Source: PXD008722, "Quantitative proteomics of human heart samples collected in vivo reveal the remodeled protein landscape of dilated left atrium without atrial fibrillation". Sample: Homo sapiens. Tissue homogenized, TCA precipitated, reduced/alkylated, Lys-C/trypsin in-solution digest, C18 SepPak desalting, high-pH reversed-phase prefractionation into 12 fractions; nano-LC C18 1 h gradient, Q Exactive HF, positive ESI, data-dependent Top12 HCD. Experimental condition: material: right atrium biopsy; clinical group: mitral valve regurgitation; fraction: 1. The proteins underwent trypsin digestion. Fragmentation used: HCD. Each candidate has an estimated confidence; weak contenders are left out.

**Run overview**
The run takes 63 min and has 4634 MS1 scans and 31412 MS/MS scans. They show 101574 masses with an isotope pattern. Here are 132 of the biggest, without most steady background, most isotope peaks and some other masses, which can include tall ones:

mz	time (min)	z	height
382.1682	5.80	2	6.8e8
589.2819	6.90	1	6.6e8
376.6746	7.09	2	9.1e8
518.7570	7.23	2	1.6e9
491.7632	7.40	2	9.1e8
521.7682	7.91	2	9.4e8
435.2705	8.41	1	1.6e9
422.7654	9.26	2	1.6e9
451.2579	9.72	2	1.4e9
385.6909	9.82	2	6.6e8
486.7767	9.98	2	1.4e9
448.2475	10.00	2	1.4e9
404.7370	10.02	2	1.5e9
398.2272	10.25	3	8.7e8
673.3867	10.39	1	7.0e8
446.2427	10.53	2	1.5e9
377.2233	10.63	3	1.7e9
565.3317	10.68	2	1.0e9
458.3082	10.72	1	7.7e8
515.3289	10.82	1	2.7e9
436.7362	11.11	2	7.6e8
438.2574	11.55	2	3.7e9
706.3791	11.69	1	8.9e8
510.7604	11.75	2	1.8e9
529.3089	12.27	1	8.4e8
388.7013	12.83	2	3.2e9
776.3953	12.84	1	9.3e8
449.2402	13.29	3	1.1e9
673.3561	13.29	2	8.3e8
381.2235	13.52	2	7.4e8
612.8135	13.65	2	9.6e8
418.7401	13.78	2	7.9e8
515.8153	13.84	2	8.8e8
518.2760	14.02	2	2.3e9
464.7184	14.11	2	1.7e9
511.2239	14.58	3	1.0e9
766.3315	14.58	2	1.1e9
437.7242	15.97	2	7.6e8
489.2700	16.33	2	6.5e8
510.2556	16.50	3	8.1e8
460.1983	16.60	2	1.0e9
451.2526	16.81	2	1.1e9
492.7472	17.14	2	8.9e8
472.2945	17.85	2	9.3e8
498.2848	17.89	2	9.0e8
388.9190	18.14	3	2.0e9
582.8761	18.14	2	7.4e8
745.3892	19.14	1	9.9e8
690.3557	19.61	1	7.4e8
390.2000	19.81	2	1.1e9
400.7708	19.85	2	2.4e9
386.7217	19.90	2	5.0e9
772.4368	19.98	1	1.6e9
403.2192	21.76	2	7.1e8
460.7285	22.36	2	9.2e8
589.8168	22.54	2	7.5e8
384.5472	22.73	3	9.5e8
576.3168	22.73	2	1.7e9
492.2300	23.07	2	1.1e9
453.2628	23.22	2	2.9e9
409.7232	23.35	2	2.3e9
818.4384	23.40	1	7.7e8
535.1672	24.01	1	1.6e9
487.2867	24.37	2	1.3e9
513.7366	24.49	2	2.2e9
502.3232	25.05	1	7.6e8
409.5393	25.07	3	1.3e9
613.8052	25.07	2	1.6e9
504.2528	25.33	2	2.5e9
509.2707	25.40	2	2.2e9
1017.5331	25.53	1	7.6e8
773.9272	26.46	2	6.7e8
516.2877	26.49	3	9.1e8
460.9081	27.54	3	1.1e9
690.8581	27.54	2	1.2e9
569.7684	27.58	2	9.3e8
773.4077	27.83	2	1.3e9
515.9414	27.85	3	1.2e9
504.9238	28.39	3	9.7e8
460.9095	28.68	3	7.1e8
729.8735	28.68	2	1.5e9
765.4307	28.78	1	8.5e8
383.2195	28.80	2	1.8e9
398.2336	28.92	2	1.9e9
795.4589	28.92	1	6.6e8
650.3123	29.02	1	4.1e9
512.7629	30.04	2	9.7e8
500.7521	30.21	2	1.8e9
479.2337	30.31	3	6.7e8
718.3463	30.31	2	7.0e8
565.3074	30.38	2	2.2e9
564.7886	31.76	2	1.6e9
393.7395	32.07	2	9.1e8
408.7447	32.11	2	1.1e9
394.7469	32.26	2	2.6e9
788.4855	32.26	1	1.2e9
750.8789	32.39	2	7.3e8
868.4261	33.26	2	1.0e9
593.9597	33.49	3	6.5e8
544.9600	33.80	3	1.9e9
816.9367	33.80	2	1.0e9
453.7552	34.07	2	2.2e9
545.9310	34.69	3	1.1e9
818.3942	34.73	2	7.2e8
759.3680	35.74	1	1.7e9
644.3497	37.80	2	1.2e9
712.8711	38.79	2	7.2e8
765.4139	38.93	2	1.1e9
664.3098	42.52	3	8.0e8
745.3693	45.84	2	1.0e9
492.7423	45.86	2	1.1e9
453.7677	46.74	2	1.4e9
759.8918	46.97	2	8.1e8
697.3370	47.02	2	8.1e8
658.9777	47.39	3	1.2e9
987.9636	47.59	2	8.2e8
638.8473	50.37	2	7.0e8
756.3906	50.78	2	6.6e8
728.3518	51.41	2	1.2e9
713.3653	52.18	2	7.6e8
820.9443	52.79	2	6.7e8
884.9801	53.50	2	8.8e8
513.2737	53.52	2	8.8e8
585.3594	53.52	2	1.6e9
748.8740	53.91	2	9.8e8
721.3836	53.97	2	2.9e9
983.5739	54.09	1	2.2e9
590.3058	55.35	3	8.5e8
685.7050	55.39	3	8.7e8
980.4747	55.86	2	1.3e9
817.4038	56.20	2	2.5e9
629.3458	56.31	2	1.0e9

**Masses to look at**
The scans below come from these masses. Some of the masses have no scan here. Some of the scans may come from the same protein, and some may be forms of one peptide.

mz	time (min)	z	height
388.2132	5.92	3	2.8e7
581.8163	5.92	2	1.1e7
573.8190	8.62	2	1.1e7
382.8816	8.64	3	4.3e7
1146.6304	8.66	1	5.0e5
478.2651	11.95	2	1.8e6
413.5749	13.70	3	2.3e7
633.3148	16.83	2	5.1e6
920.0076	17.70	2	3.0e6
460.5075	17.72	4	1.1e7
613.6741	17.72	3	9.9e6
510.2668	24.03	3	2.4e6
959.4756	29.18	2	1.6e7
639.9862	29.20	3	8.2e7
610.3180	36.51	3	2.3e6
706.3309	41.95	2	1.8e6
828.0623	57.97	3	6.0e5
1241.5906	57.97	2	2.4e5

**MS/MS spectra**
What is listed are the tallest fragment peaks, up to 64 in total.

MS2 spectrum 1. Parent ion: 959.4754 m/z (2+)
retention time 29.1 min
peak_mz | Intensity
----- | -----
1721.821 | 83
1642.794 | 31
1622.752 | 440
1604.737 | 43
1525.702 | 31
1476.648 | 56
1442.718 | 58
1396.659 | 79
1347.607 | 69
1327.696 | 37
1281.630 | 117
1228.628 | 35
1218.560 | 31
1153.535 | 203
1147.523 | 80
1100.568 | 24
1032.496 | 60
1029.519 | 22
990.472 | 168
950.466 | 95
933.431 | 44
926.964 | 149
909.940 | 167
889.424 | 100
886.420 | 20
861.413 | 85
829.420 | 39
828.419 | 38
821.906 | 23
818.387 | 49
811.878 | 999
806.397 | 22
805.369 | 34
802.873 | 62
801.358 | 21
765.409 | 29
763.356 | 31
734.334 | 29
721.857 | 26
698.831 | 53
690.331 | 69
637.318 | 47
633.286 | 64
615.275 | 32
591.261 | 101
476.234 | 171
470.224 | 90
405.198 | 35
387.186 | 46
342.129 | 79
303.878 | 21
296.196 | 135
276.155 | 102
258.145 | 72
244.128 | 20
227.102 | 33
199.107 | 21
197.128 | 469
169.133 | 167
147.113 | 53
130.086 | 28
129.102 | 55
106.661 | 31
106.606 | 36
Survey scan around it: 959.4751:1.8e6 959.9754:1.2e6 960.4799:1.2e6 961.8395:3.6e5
Possible identities:
* VPVPEDKYTAQVDAEEK	99%
Source protein: ATP synthase peripheral stalk subunit d, mitochondrial (ATP5PD, O75947)
Annotation: 129.102 -> y1-H2O | 130.086 -> y1-NH3 | 147.113 -> y1 | 169.133 -> a2 | 197.128 -> b2 | 199.107 -> internal-PE-CO | 227.102 -> internal-PE | 244.128 -> internal-DK | 258.145 -> y2-H2O | 276.155 -> y2 | 296.196 -> b3 | 342.129 -> internal-PED | 387.186 -> y3-H2O | 405.198 -> y3 | 470.224 -> internal-PEDK | 476.234 -> y4 | 591.261 -> y5 | 633.286 -> internal-PEDKY | 637.318 -> b6 | 690.331 -> y6 | 698.831 -> y12²⁺ | 721.857 -> b13²⁺ | 734.334 -> internal-PEDKYT | 763.356 -> y13²⁺ | 765.409 -> b7 | 801.358 -> y7-NH3 | 802.873 -> y14-H2O²⁺ | 811.878 -> y14²⁺ | 818.387 -> y7 | 821.906 -> b15²⁺ | 861.413 -> y15²⁺ | 886.420 -> b16²⁺ | 889.424 -> y8 | 909.940 -> y16²⁺ | 950.466 -> precursor-H2O²⁺ | 990.472 -> y9 | 1029.519 -> b9 | 1100.568 -> b10 | 1153.535 -> y10 | 1228.628 -> b11 | 1281.630 -> y11 | 1327.696 -> b12 | 1396.659 -> y12 | 1442.718 -> b13 | 1525.702 -> y13 | 1604.737 -> y14-H2O | 1622.752 -> y14 | 1642.794 -> b15 | 1721.821 -> y15

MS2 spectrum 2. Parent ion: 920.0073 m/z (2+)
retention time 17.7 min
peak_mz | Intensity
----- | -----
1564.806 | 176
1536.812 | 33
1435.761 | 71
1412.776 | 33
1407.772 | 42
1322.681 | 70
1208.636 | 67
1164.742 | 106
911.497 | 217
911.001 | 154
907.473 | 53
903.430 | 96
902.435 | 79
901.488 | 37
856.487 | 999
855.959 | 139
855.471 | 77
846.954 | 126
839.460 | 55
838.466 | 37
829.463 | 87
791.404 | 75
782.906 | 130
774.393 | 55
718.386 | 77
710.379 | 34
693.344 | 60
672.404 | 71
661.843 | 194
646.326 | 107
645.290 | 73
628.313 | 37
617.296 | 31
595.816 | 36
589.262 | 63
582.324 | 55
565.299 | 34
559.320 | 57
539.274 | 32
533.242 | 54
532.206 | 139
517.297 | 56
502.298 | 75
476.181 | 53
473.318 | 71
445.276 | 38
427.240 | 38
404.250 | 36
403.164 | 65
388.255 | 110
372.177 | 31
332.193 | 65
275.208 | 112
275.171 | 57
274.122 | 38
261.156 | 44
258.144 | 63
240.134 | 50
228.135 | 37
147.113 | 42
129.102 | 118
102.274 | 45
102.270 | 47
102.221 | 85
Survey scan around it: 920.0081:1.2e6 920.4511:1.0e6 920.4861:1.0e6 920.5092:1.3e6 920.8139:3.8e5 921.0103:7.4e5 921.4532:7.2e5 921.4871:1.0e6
Possible identities:
* AAQRHETLTSLNLEKK	99%
Source protein: Protein FAM162A (FAM162A, Q96A26)
Annotation: 129.102 -> y1-H2O | 147.113 -> y1 | 275.208 -> y2 | 404.250 -> y3 | 427.240 -> b4 | 539.274 -> b10-H2O²⁺ | 595.816 -> b11-H2O²⁺ | 661.843 -> b12²⁺ | 693.344 -> b6 | 718.386 -> b13²⁺ | 774.393 -> b14-NH3²⁺ | 782.906 -> b14²⁺ | 846.954 -> b15²⁺ | 907.473 -> b8 | 911.001 -> precursor-H2O²⁺ | 911.497 -> precursor-NH3²⁺ | 1208.636 -> b11 | 1322.681 -> b12 | 1407.772 -> a13 | 1412.776 -> y12 | 1435.761 -> b13 | 1536.812 -> a14 | 1564.806 -> b14

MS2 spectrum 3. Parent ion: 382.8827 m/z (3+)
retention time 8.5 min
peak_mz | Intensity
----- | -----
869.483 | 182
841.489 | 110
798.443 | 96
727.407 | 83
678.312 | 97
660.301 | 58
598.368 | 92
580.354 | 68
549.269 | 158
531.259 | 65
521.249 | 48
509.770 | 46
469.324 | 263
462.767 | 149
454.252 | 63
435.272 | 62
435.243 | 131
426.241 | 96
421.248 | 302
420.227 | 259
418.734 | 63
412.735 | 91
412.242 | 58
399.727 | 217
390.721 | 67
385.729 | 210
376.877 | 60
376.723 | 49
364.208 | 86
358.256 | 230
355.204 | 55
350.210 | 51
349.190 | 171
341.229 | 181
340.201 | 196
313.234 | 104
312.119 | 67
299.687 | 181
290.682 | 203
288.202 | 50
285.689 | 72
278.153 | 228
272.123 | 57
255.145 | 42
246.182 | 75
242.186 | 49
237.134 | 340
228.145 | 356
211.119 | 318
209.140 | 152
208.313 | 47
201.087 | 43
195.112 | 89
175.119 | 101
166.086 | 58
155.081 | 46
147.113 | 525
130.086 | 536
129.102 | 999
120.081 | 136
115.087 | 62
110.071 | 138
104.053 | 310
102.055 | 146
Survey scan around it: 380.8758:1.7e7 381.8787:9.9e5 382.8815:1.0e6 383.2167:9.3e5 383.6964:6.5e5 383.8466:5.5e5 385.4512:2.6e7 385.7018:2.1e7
Possible identities:
* ARLKEEAAMK	99%
Source protein: Protein FAM162A (FAM162A, Q96A26)
Annotation: 102.055 -> imm(E) | 104.053 -> imm(M) | 129.102 -> y1-H2O | 130.086 -> y1-NH3 | 147.113 -> y1 | 201.087 -> internal-EA | 211.119 -> b2-NH3 | 228.145 -> b2 | 242.186 -> internal-LK | 272.123 -> internal-EAA | 278.153 -> y2 | 290.682 -> b5-H2O²⁺ | 299.687 -> b5²⁺ | 313.234 -> a3 | 341.229 -> b3 | 349.190 -> y3 | 355.204 -> b6-H2O²⁺ | 364.208 -> b6²⁺ | 376.877 -> precursor-H2O³⁺ | 390.721 -> b7-H2O²⁺ | 399.727 -> b7²⁺ | 420.227 -> y4 | 426.241 -> b8-H2O²⁺ | 435.243 -> b8²⁺ | 469.324 -> b4 | 531.259 -> y5-H2O | 549.269 -> y5 | 580.354 -> b5-H2O | 598.368 -> b5 | 660.301 -> y6-H2O | 678.312 -> y6 | 727.407 -> b6 | 798.443 -> b7 | 841.489 -> a8 | 869.483 -> b8

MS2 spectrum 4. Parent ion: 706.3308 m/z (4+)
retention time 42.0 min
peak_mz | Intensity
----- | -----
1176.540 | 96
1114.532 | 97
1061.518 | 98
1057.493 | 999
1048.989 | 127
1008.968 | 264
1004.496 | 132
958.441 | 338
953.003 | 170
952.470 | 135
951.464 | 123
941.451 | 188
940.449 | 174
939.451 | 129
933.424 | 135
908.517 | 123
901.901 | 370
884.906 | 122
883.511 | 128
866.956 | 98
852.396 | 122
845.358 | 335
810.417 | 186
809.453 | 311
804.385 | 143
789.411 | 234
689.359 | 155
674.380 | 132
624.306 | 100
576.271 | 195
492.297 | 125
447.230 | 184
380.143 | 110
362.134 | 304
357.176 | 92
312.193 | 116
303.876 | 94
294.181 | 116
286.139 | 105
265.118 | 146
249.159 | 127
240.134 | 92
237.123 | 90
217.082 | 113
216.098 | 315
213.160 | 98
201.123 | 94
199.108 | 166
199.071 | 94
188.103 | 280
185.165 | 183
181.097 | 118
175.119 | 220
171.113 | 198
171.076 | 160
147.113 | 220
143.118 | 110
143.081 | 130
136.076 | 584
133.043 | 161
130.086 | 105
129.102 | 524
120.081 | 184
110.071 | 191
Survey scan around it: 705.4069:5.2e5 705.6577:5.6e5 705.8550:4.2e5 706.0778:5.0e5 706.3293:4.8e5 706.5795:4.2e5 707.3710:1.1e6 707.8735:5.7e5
Possible identities:
* NTDTYIPTIIC[Carbamidomethyl]SHEDKEDLEASNR via the M+1 peak	99%
Source protein: Protein phosphatase 1 regulatory subunit 3A (PPP1R3A, Q16821)
Annotation: 110.071 -> imm(H) | 133.043 -> imm(C(cam)) | 136.076 -> imm(Y) | 171.113 -> internal-PT-CO | 175.119 -> y1 | 181.097 -> internal-PT-H2O | 188.103 -> a2 | 199.071 -> b2-NH3 | 199.108 -> internal-PT | 216.098 -> b2 | 217.082 -> internal-TD | 237.123 -> internal-TY-CO | 265.118 -> internal-TY | 294.181 -> internal-IPT-H2O | 312.193 -> internal-IPT | 362.134 -> internal-DTY-H2O | 380.143 -> internal-DTY | 447.230 -> y4 | 576.271 -> y5 | 689.359 -> y6 | 804.385 -> y7 | 845.358 -> y14²⁺ | 901.901 -> y15²⁺ | 933.424 -> y8 | 958.441 -> y16²⁺ | 1008.968 -> y17²⁺ | 1048.989 -> y18-NH3²⁺ | 1057.493 -> y18²⁺ | 1061.518 -> y9 | 1176.540 -> y10

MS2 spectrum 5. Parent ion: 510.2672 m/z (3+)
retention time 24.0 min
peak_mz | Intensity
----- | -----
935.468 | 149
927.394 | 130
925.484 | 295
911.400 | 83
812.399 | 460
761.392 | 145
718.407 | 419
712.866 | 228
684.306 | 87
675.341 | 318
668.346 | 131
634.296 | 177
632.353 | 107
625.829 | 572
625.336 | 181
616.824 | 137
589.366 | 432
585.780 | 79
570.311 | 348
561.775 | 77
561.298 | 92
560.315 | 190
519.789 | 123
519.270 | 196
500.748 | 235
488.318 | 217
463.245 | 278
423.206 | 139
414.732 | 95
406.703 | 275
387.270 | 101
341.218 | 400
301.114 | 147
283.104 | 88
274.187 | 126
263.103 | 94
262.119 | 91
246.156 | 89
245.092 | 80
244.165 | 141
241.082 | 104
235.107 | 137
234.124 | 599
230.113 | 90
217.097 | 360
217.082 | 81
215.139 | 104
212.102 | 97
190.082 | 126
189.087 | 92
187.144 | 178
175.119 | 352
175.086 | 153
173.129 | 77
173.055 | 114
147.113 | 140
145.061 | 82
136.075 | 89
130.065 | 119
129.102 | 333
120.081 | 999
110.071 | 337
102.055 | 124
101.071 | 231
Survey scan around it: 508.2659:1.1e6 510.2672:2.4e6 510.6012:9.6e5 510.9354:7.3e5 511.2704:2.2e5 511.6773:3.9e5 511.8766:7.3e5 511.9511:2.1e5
Possible identities:
* NFQTILHDQERK	99%
Source protein: Protein phosphatase 1 regulatory subunit 3A (PPP1R3A, Q16821)
Annotation: 101.071 -> imm(Q) | 102.055 -> imm(E) | 110.071 -> imm(H) | 120.081 -> imm(F) | 129.102 -> y1-H2O | 147.113 -> y1 | 187.144 -> internal-TI-CO | 212.102 -> internal-QT-H2O | 215.139 -> internal-TI | 230.113 -> internal-QT | 234.124 -> a2 | 245.092 -> b2-NH3 | 262.119 -> b2 | 406.703 -> y6²⁺ | 463.245 -> y7²⁺ | 519.789 -> y8²⁺ | 560.315 -> y4 | 570.311 -> y9²⁺ | 625.336 -> y10-H2O²⁺ | 625.829 -> y10-NH3²⁺ | 675.341 -> y5 | 812.399 -> y6 | 925.484 -> y7

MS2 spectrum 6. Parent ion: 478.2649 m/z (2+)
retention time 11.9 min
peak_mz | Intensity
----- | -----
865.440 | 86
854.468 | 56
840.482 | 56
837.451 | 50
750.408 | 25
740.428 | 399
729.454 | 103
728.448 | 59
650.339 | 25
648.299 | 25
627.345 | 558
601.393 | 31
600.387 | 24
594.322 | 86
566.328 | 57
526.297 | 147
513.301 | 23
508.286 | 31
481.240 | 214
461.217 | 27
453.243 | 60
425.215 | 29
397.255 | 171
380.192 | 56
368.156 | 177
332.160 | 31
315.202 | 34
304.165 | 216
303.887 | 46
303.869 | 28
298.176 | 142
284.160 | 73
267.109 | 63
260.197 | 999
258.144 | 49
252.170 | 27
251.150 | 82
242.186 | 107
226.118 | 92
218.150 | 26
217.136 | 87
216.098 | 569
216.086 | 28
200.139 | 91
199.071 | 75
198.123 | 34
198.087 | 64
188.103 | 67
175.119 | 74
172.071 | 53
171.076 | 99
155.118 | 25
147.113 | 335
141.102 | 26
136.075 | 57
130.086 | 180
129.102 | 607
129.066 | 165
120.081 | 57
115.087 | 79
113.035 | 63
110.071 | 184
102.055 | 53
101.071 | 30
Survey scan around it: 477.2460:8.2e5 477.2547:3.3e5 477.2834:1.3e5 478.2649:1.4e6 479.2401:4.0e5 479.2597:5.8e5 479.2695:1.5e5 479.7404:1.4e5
Possible identities:
* TNITEHIK	99%
Source protein: Protein phosphatase 1 regulatory subunit 3A (PPP1R3A, Q16821)
Annotation: 102.055 -> imm(E) | 110.071 -> imm(H) | 129.102 -> y1-H2O | 130.086 -> y1-NH3 | 147.113 -> y1 | 188.103 -> a2 | 198.087 -> b2-H2O | 199.071 -> b2-NH3 | 216.098 -> b2 | 242.186 -> y2-H2O | 251.150 -> internal-HI | 260.197 -> y2 | 267.109 -> internal-EH | 368.156 -> internal-TEH | 380.192 -> internal-EHI | 397.255 -> y3 | 481.240 -> internal-ITEH | 508.286 -> y4-H2O | 526.297 -> y4 | 627.345 -> y5 | 740.428 -> y6 | 837.451 -> y7-NH3 | 854.468 -> y7

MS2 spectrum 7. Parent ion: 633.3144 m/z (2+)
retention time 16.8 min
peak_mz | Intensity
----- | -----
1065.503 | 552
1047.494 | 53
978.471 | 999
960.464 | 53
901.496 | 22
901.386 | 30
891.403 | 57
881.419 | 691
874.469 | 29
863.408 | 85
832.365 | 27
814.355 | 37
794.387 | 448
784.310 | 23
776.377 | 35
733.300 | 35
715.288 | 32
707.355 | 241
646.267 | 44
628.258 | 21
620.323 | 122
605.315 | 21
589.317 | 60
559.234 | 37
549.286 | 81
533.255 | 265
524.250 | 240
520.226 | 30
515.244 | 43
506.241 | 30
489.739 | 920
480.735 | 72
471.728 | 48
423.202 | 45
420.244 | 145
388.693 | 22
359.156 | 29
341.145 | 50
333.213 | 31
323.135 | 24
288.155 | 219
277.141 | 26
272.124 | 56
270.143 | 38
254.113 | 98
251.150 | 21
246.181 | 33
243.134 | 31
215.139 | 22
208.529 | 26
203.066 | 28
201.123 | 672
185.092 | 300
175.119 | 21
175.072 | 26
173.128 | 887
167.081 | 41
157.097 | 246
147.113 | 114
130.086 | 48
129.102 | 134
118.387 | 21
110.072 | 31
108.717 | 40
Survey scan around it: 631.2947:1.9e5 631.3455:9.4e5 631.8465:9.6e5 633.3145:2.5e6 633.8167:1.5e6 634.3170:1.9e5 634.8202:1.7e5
Possible identities:
* SLSPSSSAESSVK	99%
Source protein: Protein phosphatase 1 regulatory subunit 3A (PPP1R3A, Q16821)
Annotation: 129.102 -> y1-H2O | 130.086 -> y1-NH3 | 147.113 -> y1 | 157.097 -> internal-SP-CO | 167.081 -> internal-SP-H2O | 173.128 -> a2 | 175.072 -> internal-SS | 185.092 -> internal-SP | 201.123 -> b2 | 246.181 -> y2 | 254.113 -> internal-SPS-H2O | 270.143 -> b3-H2O | 272.124 -> internal-SPS | 288.155 -> b3 | 333.213 -> y3 | 359.156 -> internal-SPSS | 388.693 -> y8-H2O²⁺ | 420.244 -> y4 | 480.735 -> y10-H2O²⁺ | 489.739 -> y10²⁺ | 524.250 -> y11-H2O²⁺ | 533.255 -> y11²⁺ | 549.286 -> y5 | 559.234 -> internal-PSSSAE | 620.323 -> y6 | 707.355 -> y7 | 776.377 -> y8-H2O | 794.387 -> y8 | 863.408 -> y9-H2O | 881.419 -> y9 | 960.464 -> y10-H2O | 978.471 -> y10 | 1047.494 -> y11-H2O | 1065.503 -> y11

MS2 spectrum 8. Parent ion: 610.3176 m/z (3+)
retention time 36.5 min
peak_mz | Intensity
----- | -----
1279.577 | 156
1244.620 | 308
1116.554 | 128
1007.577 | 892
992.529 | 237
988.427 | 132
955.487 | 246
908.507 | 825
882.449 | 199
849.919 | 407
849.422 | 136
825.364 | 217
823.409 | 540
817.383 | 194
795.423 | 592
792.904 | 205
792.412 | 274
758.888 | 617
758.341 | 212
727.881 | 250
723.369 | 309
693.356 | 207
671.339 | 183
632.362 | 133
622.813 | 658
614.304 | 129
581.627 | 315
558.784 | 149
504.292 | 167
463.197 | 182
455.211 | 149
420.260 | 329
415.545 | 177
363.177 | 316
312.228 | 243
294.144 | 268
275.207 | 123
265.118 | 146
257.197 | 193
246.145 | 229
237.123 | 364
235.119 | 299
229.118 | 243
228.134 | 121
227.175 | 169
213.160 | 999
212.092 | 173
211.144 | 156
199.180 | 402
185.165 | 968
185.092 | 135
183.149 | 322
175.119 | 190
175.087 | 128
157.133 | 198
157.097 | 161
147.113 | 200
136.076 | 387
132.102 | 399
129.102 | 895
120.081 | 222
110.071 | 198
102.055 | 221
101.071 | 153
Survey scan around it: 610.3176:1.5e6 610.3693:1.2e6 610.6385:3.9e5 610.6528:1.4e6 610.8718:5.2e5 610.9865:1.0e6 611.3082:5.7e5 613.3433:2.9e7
Possible identities:
* KKYPYW[Oxidation]PHQPIENL	65%
* KKYP[Oxidation]YWPHQPIENL	10%
Source protein: ATP synthase peripheral stalk subunit d, mitochondrial (ATP5PD, O75947), if the peptide is right
Annotation (best match): 101.071 -> imm(Q) | 102.055 -> imm(E) | 110.071 -> imm(H) | 129.102 -> b2²⁺ | 132.102 -> y1 | 136.076 -> imm(Y) | 228.134 -> y2-H2O | 229.118 -> y2-NH3 | 246.145 -> y2 | 257.197 -> b2 | 363.177 -> internal-PHQ | 420.260 -> b3 | 463.197 -> internal-PYW[Oxidation] | 558.784 -> b8²⁺ | 614.304 -> b9-NH3²⁺ | 622.813 -> b9²⁺ | 671.339 -> b10²⁺ | 727.881 -> b11²⁺ | 825.364 -> internal-PYW[Oxidation]PHQ | 849.422 -> b13²⁺ | 882.449 -> b6 | 1116.554 -> b8 | 1244.620 -> b9

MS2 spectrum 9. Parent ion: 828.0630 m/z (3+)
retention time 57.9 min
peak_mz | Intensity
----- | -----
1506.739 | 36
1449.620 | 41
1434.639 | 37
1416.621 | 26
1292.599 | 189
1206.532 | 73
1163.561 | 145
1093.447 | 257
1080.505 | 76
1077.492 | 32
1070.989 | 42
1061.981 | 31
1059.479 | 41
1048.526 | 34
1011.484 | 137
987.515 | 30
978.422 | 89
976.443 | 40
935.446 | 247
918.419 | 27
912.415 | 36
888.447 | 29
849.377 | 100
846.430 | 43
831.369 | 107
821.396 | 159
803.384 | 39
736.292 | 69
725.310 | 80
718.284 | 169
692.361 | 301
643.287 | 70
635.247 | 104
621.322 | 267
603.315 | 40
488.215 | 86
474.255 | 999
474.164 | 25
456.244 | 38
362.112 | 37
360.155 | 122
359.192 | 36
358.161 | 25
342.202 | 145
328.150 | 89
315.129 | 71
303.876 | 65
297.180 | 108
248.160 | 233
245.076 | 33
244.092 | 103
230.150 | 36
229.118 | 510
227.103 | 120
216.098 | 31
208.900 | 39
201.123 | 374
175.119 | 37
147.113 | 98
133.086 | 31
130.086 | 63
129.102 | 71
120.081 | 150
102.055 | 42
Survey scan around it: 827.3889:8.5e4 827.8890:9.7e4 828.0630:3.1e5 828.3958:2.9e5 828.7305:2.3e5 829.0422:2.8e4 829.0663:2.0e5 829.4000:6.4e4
Possible identities:
* N[Deamidated]LIPFDQM[Oxidation]TIEDLNEAFPETK	90%
* N[Deamidated]LIP[Oxidation]FDQMTIEDLNEAFPETK	5%
Source protein: ATP synthase peripheral stalk subunit d, mitochondrial (ATP5PD, O75947)
Annotation (best match): 102.055 -> imm(E) | 120.081 -> imm(F) | 129.102 -> y1-H2O | 130.086 -> y1-NH3 | 147.113 -> y1 | 201.123 -> a2 | 216.098 -> internal-DQ-CO | 227.103 -> internal-PE | 229.118 -> b2 | 230.150 -> y2-H2O | 244.092 -> internal-DQ | 245.076 -> internal-ED | 248.160 -> y2 | 315.129 -> internal-NEA | 328.150 -> internal-PET | 342.202 -> b3 | 358.161 -> internal-IED | 359.192 -> y3-H2O | 360.155 -> internal-PFD | 456.244 -> y4-H2O | 474.255 -> y4 | 488.215 -> internal-PFDQ | 603.315 -> y5-H2O | 621.322 -> y5 | 635.247 -> internal-PFDQM[Oxidation] | 692.361 -> y6 | 736.292 -> internal-PFDQM[Oxidation]T | 821.396 -> y7 | 918.419 -> y8-NH3 | 935.446 -> y8 | 976.443 -> b8 | 1048.526 -> y9 | 1059.479 -> b9-H2O | 1061.981 -> y18-H2O²⁺ | 1070.989 -> y18²⁺ | 1077.492 -> b9 | 1163.561 -> y10 | 1292.599 -> y11 | 1416.621 -> b12-H2O | 1434.639 -> b12 | 1506.739 -> y13

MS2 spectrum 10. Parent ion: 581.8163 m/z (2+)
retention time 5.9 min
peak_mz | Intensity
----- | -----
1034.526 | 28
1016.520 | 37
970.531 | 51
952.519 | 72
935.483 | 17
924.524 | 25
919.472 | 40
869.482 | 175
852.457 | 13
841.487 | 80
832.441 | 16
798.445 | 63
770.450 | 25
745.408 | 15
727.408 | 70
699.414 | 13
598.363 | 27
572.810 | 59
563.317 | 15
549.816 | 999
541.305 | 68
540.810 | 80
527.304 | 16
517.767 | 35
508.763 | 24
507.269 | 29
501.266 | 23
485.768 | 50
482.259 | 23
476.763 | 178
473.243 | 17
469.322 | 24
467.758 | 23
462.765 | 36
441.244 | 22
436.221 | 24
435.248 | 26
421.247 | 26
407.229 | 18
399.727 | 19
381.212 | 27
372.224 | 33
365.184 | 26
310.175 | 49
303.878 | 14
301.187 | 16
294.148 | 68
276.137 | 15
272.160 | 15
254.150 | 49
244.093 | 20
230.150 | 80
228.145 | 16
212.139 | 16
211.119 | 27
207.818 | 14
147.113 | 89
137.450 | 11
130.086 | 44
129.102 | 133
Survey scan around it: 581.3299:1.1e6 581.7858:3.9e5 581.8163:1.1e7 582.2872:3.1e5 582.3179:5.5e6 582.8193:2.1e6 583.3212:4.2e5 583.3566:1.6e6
Compared with scan 3, this peptide measures about 15.99 Da heavier. Recurring here: that scan's b4, b5, b6, b7, b7²⁺, b8, b8²⁺ and y1. Shifted by that mass: that scan's y2 to 294.148, y3 to 365.184, y4 to 436.221.
Possible identities:
* ARLKEEAAM[Oxidation]K	99%
Source protein: Protein FAM162A (FAM162A, Q96A26)
Annotation: 129.102 -> y1-H2O | 130.086 -> y1-NH3 | 147.113 -> y1 | 211.119 -> b2-NH3 | 228.145 -> b2 | 230.150 -> y2-CH4SO | 276.137 -> y2-H2O | 294.148 -> y2 | 301.187 -> y3-CH4SO | 365.184 -> y3 | 372.224 -> y4-CH4SO | 399.727 -> b7²⁺ | 435.248 -> b8²⁺ | 436.221 -> y4 | 469.322 -> b4 | 501.266 -> y5-CH4SO | 508.763 -> b9²⁺ | 549.816 -> precursor-CH4SO²⁺ | 572.810 -> precursor-H2O²⁺ | 598.363 -> b5 | 699.414 -> a6 | 727.408 -> b6 | 770.450 -> a7 | 798.445 -> b7 | 841.487 -> a8 | 852.457 -> b8-NH3 | 869.482 -> b8 | 935.483 -> y8 | 952.519 -> b9-CH4SO | 1016.520 -> b9

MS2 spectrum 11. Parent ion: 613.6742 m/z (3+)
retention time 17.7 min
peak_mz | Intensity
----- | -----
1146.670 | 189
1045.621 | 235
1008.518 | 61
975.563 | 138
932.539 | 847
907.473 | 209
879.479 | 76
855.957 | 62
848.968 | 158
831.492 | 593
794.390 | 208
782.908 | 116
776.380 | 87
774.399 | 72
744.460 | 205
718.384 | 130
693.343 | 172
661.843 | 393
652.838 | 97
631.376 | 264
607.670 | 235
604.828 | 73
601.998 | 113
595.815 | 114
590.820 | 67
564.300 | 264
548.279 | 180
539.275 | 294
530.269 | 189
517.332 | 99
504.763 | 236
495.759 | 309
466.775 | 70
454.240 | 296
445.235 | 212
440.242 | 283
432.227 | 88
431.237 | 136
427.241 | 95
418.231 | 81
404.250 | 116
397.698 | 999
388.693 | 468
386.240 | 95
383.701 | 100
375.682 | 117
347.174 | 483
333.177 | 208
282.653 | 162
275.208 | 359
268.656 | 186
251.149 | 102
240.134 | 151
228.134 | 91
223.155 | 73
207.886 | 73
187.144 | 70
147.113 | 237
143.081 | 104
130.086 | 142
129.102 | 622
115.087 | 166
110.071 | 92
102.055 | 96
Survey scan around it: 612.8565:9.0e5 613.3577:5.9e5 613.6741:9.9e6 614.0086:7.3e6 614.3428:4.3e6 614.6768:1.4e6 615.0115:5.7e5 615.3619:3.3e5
Same neutral mass as scan 2, at another charge and at about the same time. Recurring here: scan 2's b6, b8, b12²⁺, b13²⁺, b14²⁺, y1, y2 and y3.
Possible identities:
* AAQRHETLTSLNLEKK	99%
Source protein: Protein FAM162A (FAM162A, Q96A26)
Annotation: 102.055 -> imm(E) | 110.071 -> imm(H) | 115.087 -> a2 | 129.102 -> y1-H2O | 130.086 -> y1-NH3 | 143.081 -> b2 | 147.113 -> y1 | 228.134 -> internal-LN | 275.208 -> y2 | 282.653 -> b5²⁺ | 347.174 -> b6²⁺ | 386.240 -> y3-H2O | 388.693 -> b7-H2O²⁺ | 397.698 -> b7²⁺ | 404.250 -> y3 | 427.241 -> b4 | 445.235 -> b8-H2O²⁺ | 454.240 -> b8²⁺ | 466.775 -> y8²⁺ | 495.759 -> b9-H2O²⁺ | 504.763 -> b9²⁺ | 517.332 -> y4 | 539.275 -> b10-H2O²⁺ | 548.279 -> b10²⁺ | 564.300 -> b5 | 595.815 -> b11-H2O²⁺ | 607.670 -> precursor-H2O³⁺ | 631.376 -> y5 | 652.838 -> b12-H2O²⁺ | 661.843 -> b12²⁺ | 693.343 -> b6 | 718.384 -> b13²⁺ | 744.460 -> y6 | 774.399 -> b14-NH3²⁺ | 776.380 -> b7-H2O | 782.908 -> b14²⁺ | 794.390 -> b7 | 831.492 -> y7 | 848.968 -> y14²⁺ | 879.479 -> a8 | 907.473 -> b8 | 932.539 -> y8 | 1008.518 -> b9 | 1045.621 -> y9 | 1146.670 -> y10

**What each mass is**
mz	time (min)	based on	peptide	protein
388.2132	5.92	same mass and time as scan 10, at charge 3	ARLKEEAAM[Oxidation]K	FAM162A
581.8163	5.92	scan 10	ARLKEEAAM[Oxidation]K	FAM162A
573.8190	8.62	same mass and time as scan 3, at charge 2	ARLKEEAAMK	FAM162A
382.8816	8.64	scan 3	ARLKEEAAMK	FAM162A
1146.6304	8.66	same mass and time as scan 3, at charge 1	ARLKEEAAMK	FAM162A
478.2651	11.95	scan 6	TNITEHIK	PPP1R3A
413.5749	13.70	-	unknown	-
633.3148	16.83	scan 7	SLSPSSSAESSVK	PPP1R3A
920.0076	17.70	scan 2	AAQRHETLTSLNLEKK	FAM162A
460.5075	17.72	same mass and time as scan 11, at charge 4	AAQRHETLTSLNLEKK	FAM162A
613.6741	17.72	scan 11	AAQRHETLTSLNLEKK	FAM162A
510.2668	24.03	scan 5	NFQTILHDQERK	PPP1R3A
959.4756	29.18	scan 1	VPVPEDKYTAQVDAEEK	ATP5PD
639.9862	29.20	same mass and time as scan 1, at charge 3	VPVPEDKYTAQVDAEEK	ATP5PD
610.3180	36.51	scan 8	KKYPYW[Oxidation]PHQPIENL (uncertain)	ATP5PD, if the peptide is right
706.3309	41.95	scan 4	NTDTYIPTIIC[Carbamidomethyl]SHEDKEDLEASNR via the M+1 peak	PPP1R3A
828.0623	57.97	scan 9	N[Deamidated]LIPFDQM[Oxidation]TIEDLNEAFPETK (site uncertain)	ATP5PD
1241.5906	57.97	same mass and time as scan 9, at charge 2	N[Deamidated]LIPFDQM[Oxidation]TIEDLNEAFPETK (site uncertain)	ATP5PD

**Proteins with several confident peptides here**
- Scans 1 and 9: 2 peptides of ATP synthase peripheral stalk subunit d, mitochondrial (ATP5PD, O75947). These scans cover residues 79-95 and 124-144 of its 161 residues. Scan 8 may belong here too.
- Scans 2, 3, 10 and 11: 2 peptides of Protein FAM162A (FAM162A, Q96A26). These scans cover residues 125-150 of its 154 residues.
- Scans 4, 5, 6 and 7: 4 peptides of Protein phosphatase 1 regulatory subunit 3A (PPP1R3A, Q16821). These scans cover residues 279-302, 373-385, 533-544 and 670-677 of its 1122 residues.